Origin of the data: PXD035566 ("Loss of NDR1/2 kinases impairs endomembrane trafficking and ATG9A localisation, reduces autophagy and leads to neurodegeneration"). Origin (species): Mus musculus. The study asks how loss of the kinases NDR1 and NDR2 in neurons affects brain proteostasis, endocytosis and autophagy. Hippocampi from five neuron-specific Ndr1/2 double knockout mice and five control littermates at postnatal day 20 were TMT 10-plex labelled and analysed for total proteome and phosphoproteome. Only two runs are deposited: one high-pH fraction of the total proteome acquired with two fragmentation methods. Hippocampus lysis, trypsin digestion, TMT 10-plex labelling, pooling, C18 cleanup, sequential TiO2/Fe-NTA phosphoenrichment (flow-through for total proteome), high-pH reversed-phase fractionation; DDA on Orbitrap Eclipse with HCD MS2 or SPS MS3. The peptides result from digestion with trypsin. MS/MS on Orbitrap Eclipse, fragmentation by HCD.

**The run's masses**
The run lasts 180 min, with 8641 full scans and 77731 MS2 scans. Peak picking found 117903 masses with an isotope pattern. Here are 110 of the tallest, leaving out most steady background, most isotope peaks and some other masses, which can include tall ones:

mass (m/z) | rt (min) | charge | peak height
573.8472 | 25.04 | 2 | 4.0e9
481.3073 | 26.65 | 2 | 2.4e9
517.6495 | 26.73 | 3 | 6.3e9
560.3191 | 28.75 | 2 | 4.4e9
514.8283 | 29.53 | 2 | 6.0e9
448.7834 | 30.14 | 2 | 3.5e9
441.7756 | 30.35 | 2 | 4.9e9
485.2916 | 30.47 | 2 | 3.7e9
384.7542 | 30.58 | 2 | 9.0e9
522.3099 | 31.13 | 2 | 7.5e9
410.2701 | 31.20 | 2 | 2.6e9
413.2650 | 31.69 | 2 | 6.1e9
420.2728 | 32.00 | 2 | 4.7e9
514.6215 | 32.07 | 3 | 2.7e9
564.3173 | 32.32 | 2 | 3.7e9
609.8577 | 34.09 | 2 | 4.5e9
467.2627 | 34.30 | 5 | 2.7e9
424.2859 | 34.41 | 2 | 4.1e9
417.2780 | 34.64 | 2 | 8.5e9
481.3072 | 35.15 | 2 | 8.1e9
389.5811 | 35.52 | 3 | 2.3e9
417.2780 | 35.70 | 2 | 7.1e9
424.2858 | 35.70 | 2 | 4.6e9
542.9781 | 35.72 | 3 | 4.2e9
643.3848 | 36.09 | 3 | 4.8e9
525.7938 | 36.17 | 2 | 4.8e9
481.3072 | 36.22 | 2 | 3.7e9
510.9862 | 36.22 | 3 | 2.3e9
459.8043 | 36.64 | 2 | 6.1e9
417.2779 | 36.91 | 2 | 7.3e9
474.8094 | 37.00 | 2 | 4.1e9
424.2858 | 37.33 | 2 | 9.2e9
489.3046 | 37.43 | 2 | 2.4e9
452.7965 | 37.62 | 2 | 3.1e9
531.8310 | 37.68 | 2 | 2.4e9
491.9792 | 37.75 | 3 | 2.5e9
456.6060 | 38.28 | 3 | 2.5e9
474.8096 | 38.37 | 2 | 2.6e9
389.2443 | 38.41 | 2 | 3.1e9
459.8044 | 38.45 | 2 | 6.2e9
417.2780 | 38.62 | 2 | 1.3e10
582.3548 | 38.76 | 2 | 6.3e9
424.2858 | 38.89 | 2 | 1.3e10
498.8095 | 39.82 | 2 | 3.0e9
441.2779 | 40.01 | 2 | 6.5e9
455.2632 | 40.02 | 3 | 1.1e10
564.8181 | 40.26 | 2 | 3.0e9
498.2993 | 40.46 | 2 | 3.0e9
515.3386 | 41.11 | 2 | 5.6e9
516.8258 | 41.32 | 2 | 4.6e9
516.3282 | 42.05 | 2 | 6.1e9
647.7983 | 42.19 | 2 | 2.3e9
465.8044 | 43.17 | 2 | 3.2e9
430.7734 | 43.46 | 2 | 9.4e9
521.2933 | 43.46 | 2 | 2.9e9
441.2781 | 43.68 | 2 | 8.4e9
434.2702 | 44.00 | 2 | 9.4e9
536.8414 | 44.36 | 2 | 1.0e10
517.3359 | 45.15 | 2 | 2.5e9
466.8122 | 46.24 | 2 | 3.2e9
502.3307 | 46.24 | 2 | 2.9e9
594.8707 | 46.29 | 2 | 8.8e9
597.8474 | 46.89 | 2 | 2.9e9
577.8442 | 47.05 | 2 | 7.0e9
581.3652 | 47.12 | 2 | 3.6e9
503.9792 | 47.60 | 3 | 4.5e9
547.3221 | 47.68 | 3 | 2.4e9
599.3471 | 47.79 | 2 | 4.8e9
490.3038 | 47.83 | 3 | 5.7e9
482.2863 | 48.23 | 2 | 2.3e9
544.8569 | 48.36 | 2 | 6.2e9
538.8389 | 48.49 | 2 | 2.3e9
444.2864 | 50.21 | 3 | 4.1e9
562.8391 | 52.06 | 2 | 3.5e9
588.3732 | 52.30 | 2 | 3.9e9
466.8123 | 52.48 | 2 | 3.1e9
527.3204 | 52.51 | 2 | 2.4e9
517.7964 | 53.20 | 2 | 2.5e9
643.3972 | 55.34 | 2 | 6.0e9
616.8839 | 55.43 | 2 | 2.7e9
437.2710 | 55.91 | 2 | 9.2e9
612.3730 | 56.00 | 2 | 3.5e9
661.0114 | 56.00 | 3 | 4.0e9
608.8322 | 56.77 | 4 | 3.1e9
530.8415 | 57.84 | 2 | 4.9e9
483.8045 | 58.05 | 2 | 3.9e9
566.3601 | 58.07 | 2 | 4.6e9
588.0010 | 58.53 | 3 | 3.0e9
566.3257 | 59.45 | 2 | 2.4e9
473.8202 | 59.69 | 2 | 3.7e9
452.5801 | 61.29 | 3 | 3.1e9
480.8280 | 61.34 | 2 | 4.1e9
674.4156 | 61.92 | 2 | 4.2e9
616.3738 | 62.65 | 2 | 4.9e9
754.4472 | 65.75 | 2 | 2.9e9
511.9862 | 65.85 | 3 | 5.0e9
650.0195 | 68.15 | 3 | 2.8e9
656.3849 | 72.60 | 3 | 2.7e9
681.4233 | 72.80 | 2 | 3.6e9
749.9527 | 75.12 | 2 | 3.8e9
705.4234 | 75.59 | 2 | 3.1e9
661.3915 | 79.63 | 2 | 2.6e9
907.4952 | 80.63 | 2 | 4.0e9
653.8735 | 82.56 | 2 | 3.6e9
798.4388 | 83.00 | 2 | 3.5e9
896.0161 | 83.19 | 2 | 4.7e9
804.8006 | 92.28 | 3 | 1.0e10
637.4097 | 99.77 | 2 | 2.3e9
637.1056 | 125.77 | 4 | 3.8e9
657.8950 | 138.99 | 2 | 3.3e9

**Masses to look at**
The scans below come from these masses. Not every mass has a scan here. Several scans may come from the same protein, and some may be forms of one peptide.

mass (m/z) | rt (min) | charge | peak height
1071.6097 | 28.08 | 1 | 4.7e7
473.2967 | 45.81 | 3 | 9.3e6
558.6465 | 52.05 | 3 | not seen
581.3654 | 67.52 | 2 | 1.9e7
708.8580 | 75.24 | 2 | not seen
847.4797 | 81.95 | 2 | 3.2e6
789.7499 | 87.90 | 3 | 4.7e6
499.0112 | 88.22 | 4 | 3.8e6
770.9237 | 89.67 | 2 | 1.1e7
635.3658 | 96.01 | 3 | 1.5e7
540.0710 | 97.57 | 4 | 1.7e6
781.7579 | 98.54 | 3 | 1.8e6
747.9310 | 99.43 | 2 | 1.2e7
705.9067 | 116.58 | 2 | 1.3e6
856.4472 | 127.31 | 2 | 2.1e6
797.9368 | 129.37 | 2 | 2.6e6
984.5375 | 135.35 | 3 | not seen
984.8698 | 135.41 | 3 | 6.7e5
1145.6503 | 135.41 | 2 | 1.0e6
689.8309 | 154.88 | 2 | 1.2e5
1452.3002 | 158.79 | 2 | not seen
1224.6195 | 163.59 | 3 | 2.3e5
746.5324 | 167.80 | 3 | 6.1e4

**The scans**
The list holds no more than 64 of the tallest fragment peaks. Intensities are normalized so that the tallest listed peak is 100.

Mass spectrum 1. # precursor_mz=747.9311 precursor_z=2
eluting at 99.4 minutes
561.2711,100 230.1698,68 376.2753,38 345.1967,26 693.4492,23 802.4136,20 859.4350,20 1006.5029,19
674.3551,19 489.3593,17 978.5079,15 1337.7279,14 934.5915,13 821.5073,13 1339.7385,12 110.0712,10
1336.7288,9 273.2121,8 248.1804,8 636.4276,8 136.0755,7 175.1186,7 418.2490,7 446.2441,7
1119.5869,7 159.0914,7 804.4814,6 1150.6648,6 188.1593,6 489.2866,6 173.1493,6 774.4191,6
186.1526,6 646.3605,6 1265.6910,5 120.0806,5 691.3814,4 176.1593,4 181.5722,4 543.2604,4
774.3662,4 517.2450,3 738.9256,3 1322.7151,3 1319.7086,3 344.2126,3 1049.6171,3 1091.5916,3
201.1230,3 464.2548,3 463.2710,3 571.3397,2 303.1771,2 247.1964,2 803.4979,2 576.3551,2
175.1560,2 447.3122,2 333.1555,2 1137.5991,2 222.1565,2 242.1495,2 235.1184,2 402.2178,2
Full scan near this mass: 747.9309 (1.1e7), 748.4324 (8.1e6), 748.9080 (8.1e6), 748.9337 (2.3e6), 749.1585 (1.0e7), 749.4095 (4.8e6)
Peptide call: (+229.16)-DTDIQGFLK(+229.16) - 0.99
Protein: Nuclear pore complex protein Nup93 (Nup93, Q8BJ71)
Ions assigned:
- y1, 376.2753
- y2, 489.3593
- y3, 636.4276
- y4, 693.4492
- y5, 821.5073
- y6, 934.5915
- y7, 1049.6171
- y8, 1150.6648
- b1, 345.1967
- b2, 446.2441
- b3, 561.2711
- b4, 674.3551
- b5, 802.4136
- b6, 859.4350
- b7, 1006.5029
- b8, 1119.5869
- y5-NH3, 804.4814
- b3-H2O, 543.2604
- a2, 418.2490
- a4, 646.3605
- a5, 774.4191
- a7, 978.5079
- a8, 1091.5916
- p-H2O++, 738.9256
- internal-IQ, 242.1495
- internal-QGF, 333.1555
- Imm-F, 120.0806
- cleaved tag, 230.1698

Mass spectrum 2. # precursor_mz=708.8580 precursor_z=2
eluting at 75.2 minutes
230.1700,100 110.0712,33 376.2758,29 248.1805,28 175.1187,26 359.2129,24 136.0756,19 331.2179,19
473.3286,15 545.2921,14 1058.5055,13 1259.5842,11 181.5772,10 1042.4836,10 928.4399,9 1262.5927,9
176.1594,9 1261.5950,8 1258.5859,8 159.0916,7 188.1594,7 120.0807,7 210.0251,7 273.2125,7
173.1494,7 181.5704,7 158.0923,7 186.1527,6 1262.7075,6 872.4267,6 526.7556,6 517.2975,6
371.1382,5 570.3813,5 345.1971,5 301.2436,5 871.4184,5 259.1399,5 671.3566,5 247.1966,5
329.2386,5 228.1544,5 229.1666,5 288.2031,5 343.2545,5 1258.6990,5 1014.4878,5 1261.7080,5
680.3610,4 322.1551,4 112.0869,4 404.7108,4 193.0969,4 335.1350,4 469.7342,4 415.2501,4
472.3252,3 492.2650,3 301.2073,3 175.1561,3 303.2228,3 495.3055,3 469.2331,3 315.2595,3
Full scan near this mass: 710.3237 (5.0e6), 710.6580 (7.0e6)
Peptide call: (+229.16)-EWYYGNVTR - 0.99
Protein: Cytoplasmic protein NCK2 (Nck2, O55033)
Ions assigned:
- y1, 175.1187
- y7, 872.4267
- y8, 1058.5055
- b1, 359.2129
- b2, 545.2921
- b4, 871.4184
- b5, 928.4399
- b6, 1042.4836
- y1-NH3, 158.0923
- y2-NH3, 259.1399
- a1, 331.2179
- a2, 517.2975
- a3, 680.3610
- a6, 1014.4878
- internal-YGN, 335.1350
- Imm-R-NH3, 112.0869
- Imm-Y, 136.0756
- Imm-W, 159.0916
- cleaved tag, 230.1700

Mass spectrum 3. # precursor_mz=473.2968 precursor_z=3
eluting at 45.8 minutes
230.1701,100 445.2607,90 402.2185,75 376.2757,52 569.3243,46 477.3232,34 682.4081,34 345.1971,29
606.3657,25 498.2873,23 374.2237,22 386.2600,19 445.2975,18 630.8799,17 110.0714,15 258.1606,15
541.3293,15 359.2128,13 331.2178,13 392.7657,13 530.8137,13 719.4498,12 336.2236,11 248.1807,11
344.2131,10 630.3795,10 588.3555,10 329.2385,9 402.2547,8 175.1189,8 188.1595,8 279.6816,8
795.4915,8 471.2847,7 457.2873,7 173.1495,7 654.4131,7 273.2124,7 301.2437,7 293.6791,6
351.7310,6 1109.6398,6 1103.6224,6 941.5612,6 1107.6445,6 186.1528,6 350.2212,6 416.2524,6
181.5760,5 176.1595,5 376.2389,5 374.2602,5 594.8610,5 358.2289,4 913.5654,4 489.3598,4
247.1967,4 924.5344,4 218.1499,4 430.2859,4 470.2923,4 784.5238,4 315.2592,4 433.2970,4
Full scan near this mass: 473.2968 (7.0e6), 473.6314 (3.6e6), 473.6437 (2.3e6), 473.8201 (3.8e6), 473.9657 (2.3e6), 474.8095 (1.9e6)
Peptide call: (+229.16)-ERALLETK(+229.16) - 0.99
Protein: Translocation protein SEC63 homolog (Sec63, Q8VHE0)
Ions assigned:
- y1, 376.2757
- y2, 477.3232
- y3, 606.3657
- y4, 719.4498
- b1, 359.2128
- b2++, 258.1606
- b3++, 293.6791
- b4++, 350.2212
- b6, 941.5612
- b6++, 471.2847
- y3-H2O, 588.3555
- b2-NH3, 498.2873
- b3-NH3, 569.3243
- b4-NH3, 682.4081
- b5-NH3, 795.4915
- b6-NH3, 924.5344
- a1, 331.2178
- a6, 913.5654
- cleaved tag, 230.1701

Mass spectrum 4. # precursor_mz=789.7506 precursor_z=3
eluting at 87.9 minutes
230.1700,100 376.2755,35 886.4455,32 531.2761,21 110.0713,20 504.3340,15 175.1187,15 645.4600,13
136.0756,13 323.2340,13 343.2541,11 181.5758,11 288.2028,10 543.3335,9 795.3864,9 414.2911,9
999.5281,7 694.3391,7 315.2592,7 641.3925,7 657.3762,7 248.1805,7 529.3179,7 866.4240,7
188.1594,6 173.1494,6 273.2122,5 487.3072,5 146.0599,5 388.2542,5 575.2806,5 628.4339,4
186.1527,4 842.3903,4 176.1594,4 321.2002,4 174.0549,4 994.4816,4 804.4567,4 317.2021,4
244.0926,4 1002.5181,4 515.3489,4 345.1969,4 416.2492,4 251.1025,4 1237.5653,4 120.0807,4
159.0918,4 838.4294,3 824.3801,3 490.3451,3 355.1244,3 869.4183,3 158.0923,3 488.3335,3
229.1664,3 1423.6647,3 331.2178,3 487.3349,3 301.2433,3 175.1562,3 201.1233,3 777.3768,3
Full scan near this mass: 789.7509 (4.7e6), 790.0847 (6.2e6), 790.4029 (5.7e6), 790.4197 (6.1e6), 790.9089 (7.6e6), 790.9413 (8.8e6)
Peptide call: (+229.16)-WDYTAQQDQELDIRK(+229.16) - 0.99
Protein: Cytoplasmic protein NCK2 (Nck2, O55033)
Ions assigned:
- y1, 376.2755
- y3, 645.4600
- y3++, 323.2340
- b1, 416.2492
- b2, 531.2761
- b3, 694.3391
- b4, 795.3864
- b5, 866.4240
- b6, 994.4816
- b8, 1237.5653
- y2-NH3, 515.3489
- y3-NH3, 628.4339
- b4-H2O, 777.3768
- a1, 388.2542
- a5, 838.4294
- Imm-Y, 136.0756
- Imm-W, 159.0918
- cleaved tag, 230.1700

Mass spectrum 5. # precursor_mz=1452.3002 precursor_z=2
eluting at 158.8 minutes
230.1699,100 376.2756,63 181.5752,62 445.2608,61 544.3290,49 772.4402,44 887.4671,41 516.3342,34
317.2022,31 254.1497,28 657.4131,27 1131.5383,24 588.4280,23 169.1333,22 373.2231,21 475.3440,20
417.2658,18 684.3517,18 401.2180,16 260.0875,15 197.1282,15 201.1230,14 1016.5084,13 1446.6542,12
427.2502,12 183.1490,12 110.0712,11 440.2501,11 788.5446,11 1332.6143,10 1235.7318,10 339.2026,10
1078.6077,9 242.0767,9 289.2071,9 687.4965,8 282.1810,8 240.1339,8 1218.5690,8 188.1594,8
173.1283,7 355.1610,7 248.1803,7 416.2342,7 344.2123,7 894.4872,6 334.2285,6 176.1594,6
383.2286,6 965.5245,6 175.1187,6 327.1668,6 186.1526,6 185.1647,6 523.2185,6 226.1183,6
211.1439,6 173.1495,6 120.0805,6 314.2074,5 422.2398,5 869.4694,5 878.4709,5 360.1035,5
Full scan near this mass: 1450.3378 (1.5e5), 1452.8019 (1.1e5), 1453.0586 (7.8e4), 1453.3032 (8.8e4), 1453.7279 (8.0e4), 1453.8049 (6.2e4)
Peptide call: (+229.16)-SQVLDDEDSNNITVGSLVTVLVK(+229.16) - 0.99
Protein: Translocation protein SEC63 homolog (Sec63, Q8VHE0)
Ions assigned:
- y1, 376.2756
- y2, 475.3440
- y3, 588.4280
- y4, 687.4965
- y5, 788.5446
- b1, 317.2022
- b2, 445.2608
- b3, 544.3290
- b4, 657.4131
- b5, 772.4402
- b6, 887.4671
- b7, 1016.5084
- b8, 1131.5383
- b9, 1218.5690
- b10, 1332.6143
- b11, 1446.6542
- b2-H2O, 427.2502
- a1, 289.2071
- a2, 417.2658
- a3, 516.3342
- internal-TV-CO, 173.1283
- internal-TV, 201.1230
- internal-ITV, 314.2074
- internal-DDE, 360.1035
- cleaved tag, 230.1699

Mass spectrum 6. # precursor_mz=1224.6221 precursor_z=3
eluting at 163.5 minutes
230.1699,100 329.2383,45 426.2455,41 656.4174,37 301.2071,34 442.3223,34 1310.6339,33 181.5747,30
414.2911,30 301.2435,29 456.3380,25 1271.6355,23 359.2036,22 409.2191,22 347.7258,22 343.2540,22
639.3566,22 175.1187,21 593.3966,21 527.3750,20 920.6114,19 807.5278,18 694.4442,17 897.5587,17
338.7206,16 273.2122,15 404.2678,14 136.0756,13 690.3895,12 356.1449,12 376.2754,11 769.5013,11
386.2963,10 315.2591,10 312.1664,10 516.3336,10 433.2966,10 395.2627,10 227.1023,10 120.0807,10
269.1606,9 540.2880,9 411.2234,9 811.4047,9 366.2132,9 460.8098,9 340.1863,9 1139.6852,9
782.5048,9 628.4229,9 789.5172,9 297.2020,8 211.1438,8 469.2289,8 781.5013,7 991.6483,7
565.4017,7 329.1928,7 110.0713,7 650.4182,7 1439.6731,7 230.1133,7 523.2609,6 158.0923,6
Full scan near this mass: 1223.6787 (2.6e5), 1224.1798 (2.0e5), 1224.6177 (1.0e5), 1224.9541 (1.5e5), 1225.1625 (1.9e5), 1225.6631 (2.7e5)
Peptide call: (+229.16)-ILHTLLASGEDALDFTQESEPSYIGDVNPPGR picked at isotope +1 - 0.90
Protein: Nuclear pore complex protein Nup93 (Nup93, Q8BJ71)
Ions assigned:
- y1, 175.1187
- y3, 329.1928
- y4, 426.2455
- y5, 540.2880
- y6, 639.3566
- y8, 811.4047
- y12, 1271.6355
- b1, 343.2540
- b2, 456.3380
- b3, 593.3966
- b3++, 297.2020
- b4, 694.4442
- b4++, 347.7258
- b5, 807.5278
- b5++, 404.2678
- b6, 920.6114
- b6++, 460.8098
- b7, 991.6483
- b11++, 690.3895
- y1-NH3, 158.0923
- y3-NH3, 312.1664
- y4-NH3, 409.2191
- y5-NH3, 523.2609
- b4-H2O++, 338.7206
- b5-H2O, 789.5172
- b5-H2O++, 395.2627
- a1, 315.2591
- a3, 565.4017
- internal-EP, 227.1023
- internal-TQ, 230.1133
- Imm-H, 110.0713
- Imm-F, 120.0807
- Imm-Y, 136.0756
- cleaved tag, 230.1699

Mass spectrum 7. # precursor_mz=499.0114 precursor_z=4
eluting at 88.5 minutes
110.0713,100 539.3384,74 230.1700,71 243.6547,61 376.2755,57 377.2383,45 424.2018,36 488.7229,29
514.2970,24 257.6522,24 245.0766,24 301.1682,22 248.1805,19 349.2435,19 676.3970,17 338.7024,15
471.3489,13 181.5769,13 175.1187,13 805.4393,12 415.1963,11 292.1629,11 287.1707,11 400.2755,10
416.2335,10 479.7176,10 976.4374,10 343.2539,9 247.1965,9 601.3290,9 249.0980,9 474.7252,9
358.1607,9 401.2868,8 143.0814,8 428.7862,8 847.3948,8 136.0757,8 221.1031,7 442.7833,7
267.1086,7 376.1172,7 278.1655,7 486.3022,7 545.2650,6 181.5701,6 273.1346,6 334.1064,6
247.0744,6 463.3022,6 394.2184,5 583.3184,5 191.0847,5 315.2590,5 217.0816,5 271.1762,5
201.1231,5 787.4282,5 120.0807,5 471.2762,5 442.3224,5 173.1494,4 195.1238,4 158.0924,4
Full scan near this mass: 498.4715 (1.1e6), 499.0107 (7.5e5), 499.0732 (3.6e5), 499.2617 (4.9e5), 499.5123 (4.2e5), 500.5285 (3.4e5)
Peptide call: (+229.16)-FHSMDELVEHYK(+229.16) - 0.99
Protein: Cytoplasmic protein NCK2 (Nck2, O55033)
Ions assigned:
- y1, 376.2755
- y2, 539.3384
- y3, 676.3970
- y3++, 338.7024
- y4, 805.4393
- b1, 377.2383
- b2, 514.2970
- b2++, 257.6522
- b3, 601.3290
- b3++, 301.1682
- b5, 847.3948
- b5++, 424.2018
- b6, 976.4374
- b6++, 488.7229
- b7++, 545.2650
- y4-H2O, 787.4282
- y4-H2O++, 394.2184
- b3-H2O, 583.3184
- b3-H2O++, 292.1629
- b5-H2O++, 415.1963
- b6-H2O++, 479.7176
- a1, 349.2435
- a2, 486.3022
- internal-DE-CO, 217.0816
- internal-DE, 245.0766
- internal-MD, 247.0744
- internal-EH-H2O, 249.0980
- internal-EH, 267.1086
- internal-SMD, 334.1064
- internal-DEL, 358.1607
- internal-MDE, 376.1172
- Imm-H, 110.0713
- Imm-F, 120.0807
- Imm-Y, 136.0757
- cleaved tag, 230.1700

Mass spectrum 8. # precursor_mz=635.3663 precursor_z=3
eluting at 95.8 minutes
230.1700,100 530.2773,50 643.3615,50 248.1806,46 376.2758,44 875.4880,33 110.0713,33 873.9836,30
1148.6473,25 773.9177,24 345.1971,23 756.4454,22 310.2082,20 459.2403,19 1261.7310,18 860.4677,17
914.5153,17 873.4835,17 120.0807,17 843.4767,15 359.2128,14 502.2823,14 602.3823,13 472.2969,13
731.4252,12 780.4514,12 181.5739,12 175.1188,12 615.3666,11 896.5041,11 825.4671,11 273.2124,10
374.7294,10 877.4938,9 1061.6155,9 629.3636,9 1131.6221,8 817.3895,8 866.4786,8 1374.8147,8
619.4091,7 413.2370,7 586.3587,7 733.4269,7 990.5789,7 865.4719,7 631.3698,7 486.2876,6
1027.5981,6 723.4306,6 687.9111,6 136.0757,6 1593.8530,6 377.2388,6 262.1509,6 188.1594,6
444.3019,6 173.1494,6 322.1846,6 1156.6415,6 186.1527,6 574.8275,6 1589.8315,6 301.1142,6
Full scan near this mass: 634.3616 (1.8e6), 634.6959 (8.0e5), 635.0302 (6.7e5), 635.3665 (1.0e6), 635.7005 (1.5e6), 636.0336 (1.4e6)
Peptide call: (+229.16)-DNALLSAIEESRK(+229.16) - 0.99
Protein: Nuclear pore complex protein Nup93 (Nup93, Q8BJ71)
Ions assigned:
- y1, 376.2758
- y3, 619.4091
- y3++, 310.2082
- y4++, 374.7294
- y5, 877.4938
- y6, 990.5789
- y7, 1061.6155
- y8, 1148.6473
- y8++, 574.8275
- y9, 1261.7310
- y9++, 631.3698
- y10, 1374.8147
- y10++, 687.9111
- y11++, 723.4306
- y12++, 780.4514
- b1, 345.1971
- b2, 459.2403
- b3, 530.2773
- b4, 643.3615
- b5, 756.4454
- b6, 843.4767
- b7, 914.5153
- b8, 1027.5981
- b9, 1156.6415
- y3-NH3, 602.3823
- y4-NH3, 731.4252
- y5-NH3, 860.4677
- y8-NH3, 1131.6221
- b6-H2O, 825.4671
- b7-H2O, 896.5041
- a3, 502.2823
- a4, 615.3666
- p-H2O+++, 629.3636
- cleaved tag, 230.1700

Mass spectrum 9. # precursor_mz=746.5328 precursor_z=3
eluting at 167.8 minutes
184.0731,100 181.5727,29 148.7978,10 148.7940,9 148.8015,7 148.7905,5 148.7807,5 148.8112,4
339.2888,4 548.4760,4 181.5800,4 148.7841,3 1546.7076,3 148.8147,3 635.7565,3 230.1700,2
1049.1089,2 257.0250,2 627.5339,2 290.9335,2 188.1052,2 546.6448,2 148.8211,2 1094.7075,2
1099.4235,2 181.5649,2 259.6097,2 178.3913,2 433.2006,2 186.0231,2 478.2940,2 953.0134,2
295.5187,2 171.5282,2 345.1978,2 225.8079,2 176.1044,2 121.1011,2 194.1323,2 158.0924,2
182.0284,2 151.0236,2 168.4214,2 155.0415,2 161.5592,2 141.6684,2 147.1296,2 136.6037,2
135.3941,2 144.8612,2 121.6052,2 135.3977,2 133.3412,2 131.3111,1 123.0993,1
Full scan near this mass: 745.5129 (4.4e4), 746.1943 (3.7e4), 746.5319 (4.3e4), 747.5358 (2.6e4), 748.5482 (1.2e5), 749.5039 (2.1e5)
Peptide call: no reliable match

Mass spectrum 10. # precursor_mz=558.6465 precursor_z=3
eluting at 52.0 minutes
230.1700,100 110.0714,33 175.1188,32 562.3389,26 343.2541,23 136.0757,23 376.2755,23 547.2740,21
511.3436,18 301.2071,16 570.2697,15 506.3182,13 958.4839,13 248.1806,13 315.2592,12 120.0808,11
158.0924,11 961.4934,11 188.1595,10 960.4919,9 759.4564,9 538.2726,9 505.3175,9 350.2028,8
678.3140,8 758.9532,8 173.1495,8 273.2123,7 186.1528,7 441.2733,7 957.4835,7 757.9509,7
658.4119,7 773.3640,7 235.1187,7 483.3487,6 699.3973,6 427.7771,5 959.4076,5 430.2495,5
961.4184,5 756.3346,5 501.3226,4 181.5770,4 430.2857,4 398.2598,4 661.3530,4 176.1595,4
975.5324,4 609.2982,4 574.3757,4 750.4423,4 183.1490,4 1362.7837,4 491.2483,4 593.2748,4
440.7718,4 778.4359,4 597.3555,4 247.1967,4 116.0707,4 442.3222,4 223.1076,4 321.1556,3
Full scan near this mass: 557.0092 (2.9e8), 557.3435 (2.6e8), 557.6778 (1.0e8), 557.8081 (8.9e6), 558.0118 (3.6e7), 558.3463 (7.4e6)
Peptide call: (+229.16)-APIFTSEHGEK(+229.16) - 0.99
Protein: Cytoplasmic protein NCK2 (Nck2, O55033)
Ions assigned:
- y1, 376.2755
- y2, 505.3175
- y3, 562.3389
- y4, 699.3973
- y4++, 350.2028
- b1, 301.2071
- b2, 398.2598
- b3, 511.3436
- b4, 658.4119
- b5, 759.4564
- b7, 975.5324
- a1, 273.2123
- a3, 483.3487
- Imm-H, 110.0714
- Imm-F, 120.0808
- cleaved tag, 230.1700

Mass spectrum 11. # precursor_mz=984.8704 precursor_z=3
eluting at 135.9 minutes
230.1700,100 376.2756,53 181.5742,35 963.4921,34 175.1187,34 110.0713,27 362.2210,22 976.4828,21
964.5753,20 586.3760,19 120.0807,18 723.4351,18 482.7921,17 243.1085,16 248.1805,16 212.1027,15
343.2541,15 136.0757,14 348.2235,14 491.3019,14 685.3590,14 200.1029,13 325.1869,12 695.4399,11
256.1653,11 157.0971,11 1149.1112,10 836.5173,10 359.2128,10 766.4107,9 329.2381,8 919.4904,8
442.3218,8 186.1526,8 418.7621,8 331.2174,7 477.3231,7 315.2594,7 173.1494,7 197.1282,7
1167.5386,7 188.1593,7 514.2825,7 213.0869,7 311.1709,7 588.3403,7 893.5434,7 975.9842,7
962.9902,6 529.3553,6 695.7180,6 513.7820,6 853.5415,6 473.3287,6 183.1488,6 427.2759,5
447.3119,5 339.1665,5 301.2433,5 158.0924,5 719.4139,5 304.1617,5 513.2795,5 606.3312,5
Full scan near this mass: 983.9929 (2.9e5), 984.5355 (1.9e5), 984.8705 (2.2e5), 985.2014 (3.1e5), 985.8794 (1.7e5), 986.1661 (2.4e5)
Peptide call: (+229.16)-IVSGHLQPNLVDLC(+57.02)ASVAELDDK(+229.16) picked at isotope +1 - 0.99
Protein: Nuclear pore complex protein Nup93 (Nup93, Q8BJ71)
Ions assigned:
- y1, 376.2756
- y2, 491.3019
- y3, 606.3312
- y4, 719.4139
- y6, 919.4904
- b1, 343.2541
- b2, 442.3218
- b3, 529.3553
- b4, 586.3760
- b5, 723.4351
- b5++, 362.2210
- b6, 836.5173
- b6++, 418.7621
- b7, 964.5753
- b7++, 482.7921
- b9++, 588.3403
- a1, 315.2594
- a5, 695.4399
- internal-PNL, 325.1869
- Imm-H, 110.0713
- cleaved tag, 230.1700

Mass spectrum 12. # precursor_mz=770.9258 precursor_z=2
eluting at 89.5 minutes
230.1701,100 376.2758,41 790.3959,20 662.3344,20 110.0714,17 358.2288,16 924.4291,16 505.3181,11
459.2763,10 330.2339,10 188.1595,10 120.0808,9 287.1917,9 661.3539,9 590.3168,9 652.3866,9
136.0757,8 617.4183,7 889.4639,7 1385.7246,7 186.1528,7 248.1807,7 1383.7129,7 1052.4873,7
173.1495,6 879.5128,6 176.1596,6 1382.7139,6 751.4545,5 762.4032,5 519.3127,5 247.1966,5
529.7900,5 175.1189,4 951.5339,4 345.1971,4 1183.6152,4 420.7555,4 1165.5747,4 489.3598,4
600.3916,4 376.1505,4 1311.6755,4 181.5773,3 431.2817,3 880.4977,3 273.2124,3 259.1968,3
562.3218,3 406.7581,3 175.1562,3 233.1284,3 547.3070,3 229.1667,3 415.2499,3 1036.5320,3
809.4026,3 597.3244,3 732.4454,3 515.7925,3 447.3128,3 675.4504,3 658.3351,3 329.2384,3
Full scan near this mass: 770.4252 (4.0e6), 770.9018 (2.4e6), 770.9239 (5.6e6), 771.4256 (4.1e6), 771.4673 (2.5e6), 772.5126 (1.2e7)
Peptide call: (+229.16)-QTMAEVFEK(+229.16) - 0.99
Protein: Translocation protein SEC63 homolog (Sec63, Q8VHE0)
Ions assigned:
- y1, 376.2758
- y2, 505.3181
- y3, 652.3866
- y4, 751.4545
- y5, 880.4977
- y6, 951.5339
- y8, 1183.6152
- b1, 358.2288
- b2, 459.2763
- b3, 590.3168
- b4, 661.3539
- b5, 790.3959
- b6, 889.4639
- b7, 1036.5320
- b8, 1165.5747
- a1, 330.2339
- a2, 431.2817
- a3, 562.3218
- a5, 762.4032
- Imm-F, 120.0808
- cleaved tag, 230.1701

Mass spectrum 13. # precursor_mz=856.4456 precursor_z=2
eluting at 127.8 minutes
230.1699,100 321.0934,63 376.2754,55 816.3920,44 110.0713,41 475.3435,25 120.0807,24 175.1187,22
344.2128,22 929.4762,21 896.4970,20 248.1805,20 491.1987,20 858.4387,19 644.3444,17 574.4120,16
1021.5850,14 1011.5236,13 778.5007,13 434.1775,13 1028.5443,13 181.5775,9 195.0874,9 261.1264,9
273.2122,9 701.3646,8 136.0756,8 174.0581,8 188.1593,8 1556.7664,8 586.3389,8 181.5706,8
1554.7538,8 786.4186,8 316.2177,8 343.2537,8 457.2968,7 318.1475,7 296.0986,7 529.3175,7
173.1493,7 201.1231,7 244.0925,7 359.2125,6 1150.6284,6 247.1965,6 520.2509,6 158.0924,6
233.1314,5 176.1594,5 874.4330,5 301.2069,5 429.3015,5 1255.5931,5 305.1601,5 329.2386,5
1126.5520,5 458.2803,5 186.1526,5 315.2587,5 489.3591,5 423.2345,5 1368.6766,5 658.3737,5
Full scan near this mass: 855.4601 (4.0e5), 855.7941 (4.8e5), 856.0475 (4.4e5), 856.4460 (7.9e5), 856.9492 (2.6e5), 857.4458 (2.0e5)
Peptide call: (+229.16)-NLEDDIVFNTFR - 0.99
Protein: Pro-MCH (Pmch, P56942)
Ions assigned:
- y1, 175.1187
- y3, 423.2345
- y7, 896.4970
- y8, 1011.5236
- y9, 1126.5520
- y10, 1255.5931
- y11, 1368.6766
- b1, 344.2128
- b2, 457.2968
- b3, 586.3389
- b4, 701.3646
- b5, 816.3920
- b6, 929.4762
- b7, 1028.5443
- y1-NH3, 158.0924
- y2-NH3, 305.1601
- y4-NH3, 520.2509
- a1, 316.2177
- a2, 429.3015
- Imm-F, 120.0807
- cleaved tag, 230.1699

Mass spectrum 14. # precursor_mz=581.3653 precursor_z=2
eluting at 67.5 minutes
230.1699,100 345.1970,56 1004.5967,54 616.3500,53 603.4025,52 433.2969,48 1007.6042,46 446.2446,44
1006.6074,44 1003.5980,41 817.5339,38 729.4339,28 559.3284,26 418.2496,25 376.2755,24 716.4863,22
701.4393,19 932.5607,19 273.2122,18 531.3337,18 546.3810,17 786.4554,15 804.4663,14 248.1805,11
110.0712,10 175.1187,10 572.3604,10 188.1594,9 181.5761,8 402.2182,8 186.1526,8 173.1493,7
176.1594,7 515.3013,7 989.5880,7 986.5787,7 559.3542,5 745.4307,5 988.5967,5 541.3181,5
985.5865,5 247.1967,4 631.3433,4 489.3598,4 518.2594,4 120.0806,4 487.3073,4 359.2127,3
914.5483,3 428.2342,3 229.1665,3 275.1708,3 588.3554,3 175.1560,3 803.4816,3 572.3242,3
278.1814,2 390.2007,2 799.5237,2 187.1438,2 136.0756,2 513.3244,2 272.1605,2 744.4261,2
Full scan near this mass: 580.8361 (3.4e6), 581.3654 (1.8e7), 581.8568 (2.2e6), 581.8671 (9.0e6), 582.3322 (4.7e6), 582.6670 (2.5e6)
Peptide call: (+229.16)-DTLGLGK(+229.16) - 0.60; else (+229.16)-DTLGIGK(+229.16) - 0.35
Protein: Cytoplasmic protein NCK2 (Nck2, O55033) (or a close relative)
Ions assigned (best match):
- y1, 376.2755
- y2, 433.2969
- y3, 546.3810
- y4, 603.4025
- y5, 716.4863
- y6, 817.5339
- b1, 345.1970
- b2, 446.2446
- b3, 559.3284
- b4, 616.3500
- b5, 729.4339
- b6, 786.4554
- y6-H2O, 799.5237
- b2-H2O, 428.2342
- b3-H2O, 541.3181
- a2, 418.2496
- a3, 531.3337
- a4, 588.3554
- a5, 701.4393
- p-H2O++, 572.3604
- internal-TLG, 272.1605
- cleaved tag, 230.1699

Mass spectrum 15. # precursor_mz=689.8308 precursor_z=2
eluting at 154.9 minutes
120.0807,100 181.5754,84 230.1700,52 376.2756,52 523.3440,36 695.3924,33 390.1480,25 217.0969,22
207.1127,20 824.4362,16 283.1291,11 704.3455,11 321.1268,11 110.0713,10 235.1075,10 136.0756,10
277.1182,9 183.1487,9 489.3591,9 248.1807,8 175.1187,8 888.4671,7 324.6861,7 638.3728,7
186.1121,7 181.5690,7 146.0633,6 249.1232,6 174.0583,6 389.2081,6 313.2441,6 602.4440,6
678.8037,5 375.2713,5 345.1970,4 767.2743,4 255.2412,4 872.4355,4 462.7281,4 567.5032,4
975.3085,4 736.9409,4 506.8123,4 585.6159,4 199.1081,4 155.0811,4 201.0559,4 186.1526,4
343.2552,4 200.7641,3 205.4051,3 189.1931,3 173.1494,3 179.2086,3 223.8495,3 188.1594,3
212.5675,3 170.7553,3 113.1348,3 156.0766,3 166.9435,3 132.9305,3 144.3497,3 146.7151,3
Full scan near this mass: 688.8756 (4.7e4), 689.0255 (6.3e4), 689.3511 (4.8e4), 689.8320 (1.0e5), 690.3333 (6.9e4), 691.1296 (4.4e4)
Peptide call: (+42.01)-MFSFEGDFK(+229.16) - 0.99
Protein: Ubiquitin-protein ligase E3C (Ube3c, Q80U95)
Ions assigned:
- y1, 376.2756
- y2, 523.3440
- y3, 638.3728
- y4, 695.3924
- y5, 824.4362
- b1, 174.0583
- b2, 321.1268
- b3-H2O, 390.1480
- a1, 146.0633
- Imm-F, 120.0807
- cleaved tag, 230.1700

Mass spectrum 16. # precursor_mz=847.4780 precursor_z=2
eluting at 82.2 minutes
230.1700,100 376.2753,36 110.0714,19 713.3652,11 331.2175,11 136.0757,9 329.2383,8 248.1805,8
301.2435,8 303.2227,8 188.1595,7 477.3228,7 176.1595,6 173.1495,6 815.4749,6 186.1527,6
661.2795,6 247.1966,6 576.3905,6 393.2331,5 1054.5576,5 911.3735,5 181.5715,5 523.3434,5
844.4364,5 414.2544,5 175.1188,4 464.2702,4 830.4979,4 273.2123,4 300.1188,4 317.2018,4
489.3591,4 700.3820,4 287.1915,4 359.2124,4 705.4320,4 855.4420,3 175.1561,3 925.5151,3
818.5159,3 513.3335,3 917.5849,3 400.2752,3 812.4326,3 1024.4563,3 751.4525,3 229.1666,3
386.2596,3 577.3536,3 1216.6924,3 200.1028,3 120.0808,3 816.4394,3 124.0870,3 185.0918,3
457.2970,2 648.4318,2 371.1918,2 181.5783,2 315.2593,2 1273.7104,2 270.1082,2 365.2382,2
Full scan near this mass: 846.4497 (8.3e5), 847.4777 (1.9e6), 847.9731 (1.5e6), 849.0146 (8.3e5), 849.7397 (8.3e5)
Peptide call: (+229.16)-VAGQDGSVVQ(+0.98)FK(+229.16) - 0.98
Protein: Small ubiquitin-related modifier 2 (Sumo2, P61957) (or a close relative)
Ions assigned:
- y1, 376.2753
- y2, 523.3434
- y4, 751.4525
- b1, 329.2383
- b2, 400.2752
- b3, 457.2970
- b5, 700.3820
- b7, 844.4364
- a1, 301.2435
- a7, 816.4394
- Imm-F, 120.0808
- cleaved tag, 230.1700

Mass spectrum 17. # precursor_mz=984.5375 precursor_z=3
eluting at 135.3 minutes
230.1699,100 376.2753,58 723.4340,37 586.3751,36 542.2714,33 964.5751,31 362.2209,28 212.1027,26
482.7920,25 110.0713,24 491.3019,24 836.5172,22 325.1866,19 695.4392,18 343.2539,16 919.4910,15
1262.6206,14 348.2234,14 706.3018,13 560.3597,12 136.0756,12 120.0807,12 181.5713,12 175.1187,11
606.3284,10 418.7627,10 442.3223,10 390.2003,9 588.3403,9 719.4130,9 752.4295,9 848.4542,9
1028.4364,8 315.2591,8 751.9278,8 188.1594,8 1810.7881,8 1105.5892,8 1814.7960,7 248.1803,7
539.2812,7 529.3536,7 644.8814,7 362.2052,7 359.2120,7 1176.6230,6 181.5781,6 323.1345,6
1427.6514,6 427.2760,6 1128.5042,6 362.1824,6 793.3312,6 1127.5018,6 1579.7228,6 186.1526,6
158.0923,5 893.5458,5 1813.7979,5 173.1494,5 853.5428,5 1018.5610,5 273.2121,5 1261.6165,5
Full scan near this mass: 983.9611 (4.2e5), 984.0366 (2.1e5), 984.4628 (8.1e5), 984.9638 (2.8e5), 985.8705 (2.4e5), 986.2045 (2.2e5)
Peptide call: (+229.16)-IVSGHLQPNLVDLC(+57.02)ASVAELDDK(+229.16) - 0.99
Protein: Nuclear pore complex protein Nup93 (Nup93, Q8BJ71)
Ions assigned:
- y1, 376.2753
- y2, 491.3019
- y3, 606.3284
- y4, 719.4130
- y5, 848.4542
- y6, 919.4910
- y7, 1018.5610
- y8, 1105.5892
- y9, 1176.6230
- b1, 343.2539
- b2, 442.3223
- b3, 529.3536
- b4, 586.3751
- b5, 723.4340
- b5++, 362.2209
- b6, 836.5172
- b6++, 418.7627
- b7, 964.5751
- b7++, 482.7920
- b9++, 588.3403
- b10++, 644.8814
- b12++, 751.9278
- a1, 315.2591
- a5, 695.4392
- internal-PN, 212.1027
- internal-PNL, 325.1866
- internal-PNLVD, 539.2812
- Imm-H, 110.0713
- cleaved tag, 230.1699
- b12++ 13C, 752.4295
Probably mixed in: (+229.16)-C(+57.02)SNDSFSVIADYFGR (2+, m/z 983.96): y1 175.1187, y4 542.2714, b4 706.3018, b5 793.3312, y11 1261.6165

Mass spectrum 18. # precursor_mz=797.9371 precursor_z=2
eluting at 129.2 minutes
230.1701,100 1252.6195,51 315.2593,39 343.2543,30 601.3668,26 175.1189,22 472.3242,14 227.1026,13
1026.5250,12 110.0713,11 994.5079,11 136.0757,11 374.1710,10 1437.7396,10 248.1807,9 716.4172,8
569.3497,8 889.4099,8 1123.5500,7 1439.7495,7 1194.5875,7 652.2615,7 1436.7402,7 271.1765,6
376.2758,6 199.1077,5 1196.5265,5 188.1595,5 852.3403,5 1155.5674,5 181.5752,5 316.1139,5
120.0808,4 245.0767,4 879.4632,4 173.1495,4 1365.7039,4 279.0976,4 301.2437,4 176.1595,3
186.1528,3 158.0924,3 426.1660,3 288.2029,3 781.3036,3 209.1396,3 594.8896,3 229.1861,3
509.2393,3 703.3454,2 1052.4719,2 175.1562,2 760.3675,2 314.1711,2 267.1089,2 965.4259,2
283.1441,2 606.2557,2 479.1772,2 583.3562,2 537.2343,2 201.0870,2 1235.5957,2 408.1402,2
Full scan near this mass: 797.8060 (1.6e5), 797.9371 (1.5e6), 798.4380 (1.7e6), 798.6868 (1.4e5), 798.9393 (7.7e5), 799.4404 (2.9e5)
Peptide call: (+229.16)-LPEFYDEALLR - 0.99
Protein: Ubiquitin-protein ligase E3C (Ube3c, Q80U95)
Ions assigned:
- y1, 175.1189
- y2, 288.2029
- y4, 472.3242
- y5, 601.3668
- y7, 879.4632
- y8, 1026.5250
- y9, 1155.5674
- y10, 1252.6195
- b1, 343.2543
- b3, 569.3497
- b4, 716.4172
- b6, 994.5079
- b7, 1123.5500
- b8, 1194.5875
- y1-NH3, 158.0924
- y2-NH3, 271.1765
- y5-H2O, 583.3562
- y10-NH3, 1235.5957
- a1, 315.2593
- internal-PE-CO, 199.1077
- internal-EA, 201.0870
- internal-PE, 227.1026
- internal-DE, 245.0767
- internal-YD, 279.0976
- internal-EAL, 314.1711
- internal-DEA, 316.1139
- internal-PEF, 374.1710
- internal-YDE, 408.1402
- internal-FYD, 426.1660
- internal-YDEA, 479.1772
- internal-PEFY, 537.2343
- internal-PEFYD, 652.2615
- internal-PEFYDE, 781.3036
- Imm-F, 120.0808
- Imm-Y, 136.0757
- cleaved tag, 230.1701

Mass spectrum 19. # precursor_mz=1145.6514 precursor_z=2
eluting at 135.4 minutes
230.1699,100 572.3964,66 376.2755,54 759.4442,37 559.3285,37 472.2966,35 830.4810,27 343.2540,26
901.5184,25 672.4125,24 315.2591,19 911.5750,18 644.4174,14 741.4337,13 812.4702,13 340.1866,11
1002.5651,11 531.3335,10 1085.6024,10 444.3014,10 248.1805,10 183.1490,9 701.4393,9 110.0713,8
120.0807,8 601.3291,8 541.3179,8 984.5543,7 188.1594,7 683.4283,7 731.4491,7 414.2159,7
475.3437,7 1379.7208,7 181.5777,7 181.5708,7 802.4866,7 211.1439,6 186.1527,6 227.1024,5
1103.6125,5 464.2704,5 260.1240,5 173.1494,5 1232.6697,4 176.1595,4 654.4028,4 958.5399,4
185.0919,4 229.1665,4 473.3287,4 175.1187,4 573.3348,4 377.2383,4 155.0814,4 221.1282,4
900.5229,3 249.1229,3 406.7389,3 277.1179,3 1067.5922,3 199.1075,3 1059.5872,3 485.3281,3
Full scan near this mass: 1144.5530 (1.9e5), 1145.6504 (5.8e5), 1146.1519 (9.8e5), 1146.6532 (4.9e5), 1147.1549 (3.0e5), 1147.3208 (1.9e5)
Peptide call: (+229.16)-LESLSAATTFEPLEPVK(+229.16) - 0.99
Protein: Nuclear pore complex protein Nup93 (Nup93, Q8BJ71)
Ions assigned:
- y1, 376.2755
- y2, 475.3437
- y3, 572.3964
- y4, 701.4393
- y6, 911.5750
- b1, 343.2540
- b2, 472.2966
- b3, 559.3285
- b4, 672.4125
- b5, 759.4442
- b6, 830.4810
- b7, 901.5184
- b8, 1002.5651
- b9, 1103.6125
- b11, 1379.7208
- y4-H2O, 683.4283
- b3-H2O, 541.3179
- b4-H2O, 654.4028
- b5-H2O, 741.4337
- b6-H2O, 812.4702
- b8-H2O, 984.5543
- b9-H2O, 1085.6024
- b10-H2O, 1232.6697
- a1, 315.2591
- a2, 444.3014
- a3, 531.3335
- a4, 644.4174
- a5, 731.4491
- a6, 802.4866
- internal-PL-CO, 183.1490
- internal-EP-CO, 199.1075
- internal-PL, 211.1439
- internal-TF-CO, 221.1282
- internal-EP, 227.1024
- internal-TF, 249.1229
- internal-FE, 277.1179
- internal-EPL, 340.1866
- Imm-F, 120.0807
- cleaved tag, 230.1699

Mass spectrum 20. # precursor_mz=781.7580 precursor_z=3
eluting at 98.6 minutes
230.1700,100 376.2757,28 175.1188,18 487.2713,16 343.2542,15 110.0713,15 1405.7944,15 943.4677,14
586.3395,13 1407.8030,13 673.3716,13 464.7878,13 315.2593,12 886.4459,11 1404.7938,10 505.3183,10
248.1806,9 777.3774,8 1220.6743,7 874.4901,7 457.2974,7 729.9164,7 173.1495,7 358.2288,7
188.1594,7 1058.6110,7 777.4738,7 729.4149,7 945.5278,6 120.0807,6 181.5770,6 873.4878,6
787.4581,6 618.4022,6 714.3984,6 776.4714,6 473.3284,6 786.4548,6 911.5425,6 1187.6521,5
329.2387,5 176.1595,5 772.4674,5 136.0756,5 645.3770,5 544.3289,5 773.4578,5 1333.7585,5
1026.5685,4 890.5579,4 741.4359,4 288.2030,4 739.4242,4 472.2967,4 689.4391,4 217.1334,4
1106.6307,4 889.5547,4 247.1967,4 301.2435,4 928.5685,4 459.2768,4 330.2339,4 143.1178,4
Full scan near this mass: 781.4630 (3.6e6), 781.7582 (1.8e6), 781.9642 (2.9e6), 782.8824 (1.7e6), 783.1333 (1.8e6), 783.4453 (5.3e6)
Peptide call: (+229.16)-QEVQGDGPFLDGINVTIRR - 0.90
Protein: Ubiquitin-protein ligase E3C (Ube3c, Q80U95)
Ions assigned:
- y1, 175.1188
- y8, 928.5685
- y8++, 464.7878
- y13++, 729.4149
- b1, 358.2288
- b2, 487.2713
- b3, 586.3395
- b4, 714.3984
- b6, 886.4459
- b7, 943.4677
- y6-NH3, 741.4359
- y8-NH3, 911.5425
- y9-NH3, 1026.5685
- a1, 330.2339
- a2, 459.2768
- Imm-F, 120.0807
- cleaved tag, 230.1700
- y13++ 13C, 729.9164
Probably mixed in: (+229.16)-LNSELSALEK(+229.16) (2+, m/z 781.46): y1 376.2757, b2 457.2974, y2 505.3183, b3 544.3289, y3 618.4022, b4 673.3716, y4 689.4391, y5 776.4714, b5 786.4548, b6 873.4878, y6 889.5547

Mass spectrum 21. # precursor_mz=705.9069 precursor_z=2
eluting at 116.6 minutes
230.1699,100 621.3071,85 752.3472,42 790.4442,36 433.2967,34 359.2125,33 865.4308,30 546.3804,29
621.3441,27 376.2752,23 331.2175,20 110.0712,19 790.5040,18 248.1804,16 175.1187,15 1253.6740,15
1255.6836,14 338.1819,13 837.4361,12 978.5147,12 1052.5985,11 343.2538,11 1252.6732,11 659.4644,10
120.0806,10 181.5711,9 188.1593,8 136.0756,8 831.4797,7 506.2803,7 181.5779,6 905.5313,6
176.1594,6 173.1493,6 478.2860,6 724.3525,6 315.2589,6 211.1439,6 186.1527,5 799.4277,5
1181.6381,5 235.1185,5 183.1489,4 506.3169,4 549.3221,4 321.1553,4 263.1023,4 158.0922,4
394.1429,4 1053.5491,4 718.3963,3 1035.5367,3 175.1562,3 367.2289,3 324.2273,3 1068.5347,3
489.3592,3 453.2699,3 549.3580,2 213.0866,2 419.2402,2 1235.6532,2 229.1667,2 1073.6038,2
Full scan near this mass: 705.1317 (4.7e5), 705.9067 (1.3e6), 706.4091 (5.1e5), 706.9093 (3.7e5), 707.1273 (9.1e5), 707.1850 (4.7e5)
Peptide call: (+229.16)-EFDMILGK(+229.16) - 0.99
Protein: Nuclear pore complex protein Nup93 (Nup93, Q8BJ71)
Ions assigned:
- y1, 376.2752
- y2, 433.2967
- y3, 546.3804
- y4, 659.4644
- y5, 790.5040
- y6, 905.5313
- y6++, 453.2699
- y7, 1052.5985
- b1, 359.2125
- b2, 506.2803
- b3, 621.3071
- b4, 752.3472
- b5, 865.4308
- b6, 978.5147
- b7, 1035.5367
- a1, 331.2175
- a2, 478.2860
- a4, 724.3525
- a5, 837.4361
- internal-FD, 263.1023
- internal-FDM, 394.1429
- Imm-F, 120.0806
- cleaved tag, 230.1699
Probably mixed in: (+229.16)-LYDPLLEYR (2+, m/z 705.89): y1 175.1187, y2 338.1819, b2 506.3169, b3 621.3441, b4 718.3963, y6 790.4442, b5 831.4797, y8 1068.5347, b7 1073.6038

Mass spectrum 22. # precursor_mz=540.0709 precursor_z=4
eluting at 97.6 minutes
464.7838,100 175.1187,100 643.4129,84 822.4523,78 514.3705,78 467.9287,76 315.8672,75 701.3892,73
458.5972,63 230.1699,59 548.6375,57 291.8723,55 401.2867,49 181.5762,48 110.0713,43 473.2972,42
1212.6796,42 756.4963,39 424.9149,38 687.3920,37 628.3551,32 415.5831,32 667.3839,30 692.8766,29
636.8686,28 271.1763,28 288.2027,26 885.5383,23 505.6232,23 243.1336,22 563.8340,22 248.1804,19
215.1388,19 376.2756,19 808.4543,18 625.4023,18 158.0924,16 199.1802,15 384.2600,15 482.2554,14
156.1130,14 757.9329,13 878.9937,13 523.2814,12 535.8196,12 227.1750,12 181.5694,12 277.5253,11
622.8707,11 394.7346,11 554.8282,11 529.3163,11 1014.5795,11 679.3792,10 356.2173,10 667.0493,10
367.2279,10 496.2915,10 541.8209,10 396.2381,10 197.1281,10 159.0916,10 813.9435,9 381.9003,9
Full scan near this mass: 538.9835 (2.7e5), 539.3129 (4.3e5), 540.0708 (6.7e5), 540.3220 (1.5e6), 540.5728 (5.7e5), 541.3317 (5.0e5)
Peptide call: (+229.16)-SK(+229.16)RDPTEEIEILLR - 0.99
Protein: Ribosomal protein S6 kinase alpha-3 (Rps6ka3, P18654)
Ions assigned:
- y1, 175.1187
- y2, 288.2027
- y3, 401.2867
- y4, 514.3705
- y5, 643.4129
- y6, 756.4963
- y7, 885.5383
- y8, 1014.5795
- y10, 1212.6796
- b3+++, 277.5253
- b4++, 473.2972
- b4+++, 315.8672
- b6+++, 381.9003
- b7++, 636.8686
- b7+++, 424.9149
- b8++, 701.3892
- b8+++, 467.9287
- b9++, 757.9329
- b9+++, 505.6232
- b10++, 822.4523
- b10+++, 548.6375
- b11++, 878.9937
- y1-NH3, 158.0924
- y2-NH3, 271.1763
- y3-NH3, 384.2600
- y5-H2O, 625.4023
- b4-NH3++, 464.7838
- b6-NH3++, 563.8340
- b7-NH3++, 628.3551
- b8-NH3++, 692.8766
- b10-NH3++, 813.9435
- p-NH3++++, 535.8196
- internal-IL-CO, 199.1802
- internal-EI-CO, 215.1388
- internal-IL, 227.1750
- internal-EI, 243.1336
- internal-IEI, 356.2173
- cleaved tag, 230.1699

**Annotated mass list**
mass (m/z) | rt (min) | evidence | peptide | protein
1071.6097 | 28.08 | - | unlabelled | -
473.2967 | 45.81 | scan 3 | (+229.16)-ERALLETK(+229.16) | Sec63
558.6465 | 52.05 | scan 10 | (+229.16)-APIFTSEHGEK(+229.16) | Nck2
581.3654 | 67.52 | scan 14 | (+229.16)-DTLGLGK(+229.16) (I or L uncertain) | Nck2 (or a close relative)
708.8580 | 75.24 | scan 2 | (+229.16)-EWYYGNVTR | Nck2
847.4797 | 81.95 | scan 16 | (+229.16)-VAGQDGSVVQ(+0.98)FK(+229.16) | Sumo2 (or a close relative)
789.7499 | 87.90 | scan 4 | (+229.16)-WDYTAQQDQELDIRK(+229.16) | Nck2
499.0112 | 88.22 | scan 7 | (+229.16)-FHSMDELVEHYK(+229.16) | Nck2
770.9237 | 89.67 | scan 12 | (+229.16)-QTMAEVFEK(+229.16) | Sec63
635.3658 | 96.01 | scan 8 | (+229.16)-DNALLSAIEESRK(+229.16) | Nup93
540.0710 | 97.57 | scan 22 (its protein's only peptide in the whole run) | (+229.16)-SK(+229.16)RDPTEEIEILLR | Rps6ka3 (rests on one peptide)
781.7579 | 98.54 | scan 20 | (+229.16)-QEVQGDGPFLDGINVTIRR | Ube3c
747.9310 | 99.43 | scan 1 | (+229.16)-DTDIQGFLK(+229.16) | Nup93
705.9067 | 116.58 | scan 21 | (+229.16)-EFDMILGK(+229.16) | Nup93
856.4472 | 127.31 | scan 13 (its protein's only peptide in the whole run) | (+229.16)-NLEDDIVFNTFR | Pmch (rests on one peptide)
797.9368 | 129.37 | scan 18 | (+229.16)-LPEFYDEALLR | Ube3c
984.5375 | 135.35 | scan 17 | (+229.16)-IVSGHLQPNLVDLC(+57.02)ASVAELDDK(+229.16) | Nup93
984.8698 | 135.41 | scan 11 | (+229.16)-IVSGHLQPNLVDLC(+57.02)ASVAELDDK(+229.16) picked at isotope +1 | Nup93
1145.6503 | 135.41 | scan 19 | (+229.16)-LESLSAATTFEPLEPVK(+229.16) | Nup93
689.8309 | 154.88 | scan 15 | (+42.01)-MFSFEGDFK(+229.16) | Ube3c
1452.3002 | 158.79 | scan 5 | (+229.16)-SQVLDDEDSNNITVGSLVTVLVK(+229.16) | Sec63
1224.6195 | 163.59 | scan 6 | (+229.16)-ILHTLLASGEDALDFTQESEPSYIGDVNPPGR picked at isotope +1 | Nup93
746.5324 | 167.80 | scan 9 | unlabelled | -

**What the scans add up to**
- Scans 1, 6, 8, 11, 17, 19 and 21: 6 peptides of Nuclear pore complex protein Nup93 (Nup93, Q8BJ71). These scans cover residues 78-103, 107-119, 144-175, 196-218 and 579-586 of its 819 residues.
- Scans 2, 4, 7, 10 and 14: 5 peptides of Cytoplasmic protein NCK2 (Nck2, O55033). These scans cover residues 11-25, 73-79, 284-292, 349-360 and 362-372 of its 380 residues. 1 of the peptides could also come from a close relative.
- Scans 3, 5 and 12: 3 peptides of Translocation protein SEC63 homolog (Sec63, Q8VHE0). These scans cover residues 451-473, 477-485 and 624-631 of its 760 residues.
- Scans 15, 18 and 20: 3 peptides of Ubiquitin-protein ligase E3C (Ube3c, Q80U95). These scans cover residues 1-9, 711-729 and 1057-1067 of its 1083 residues.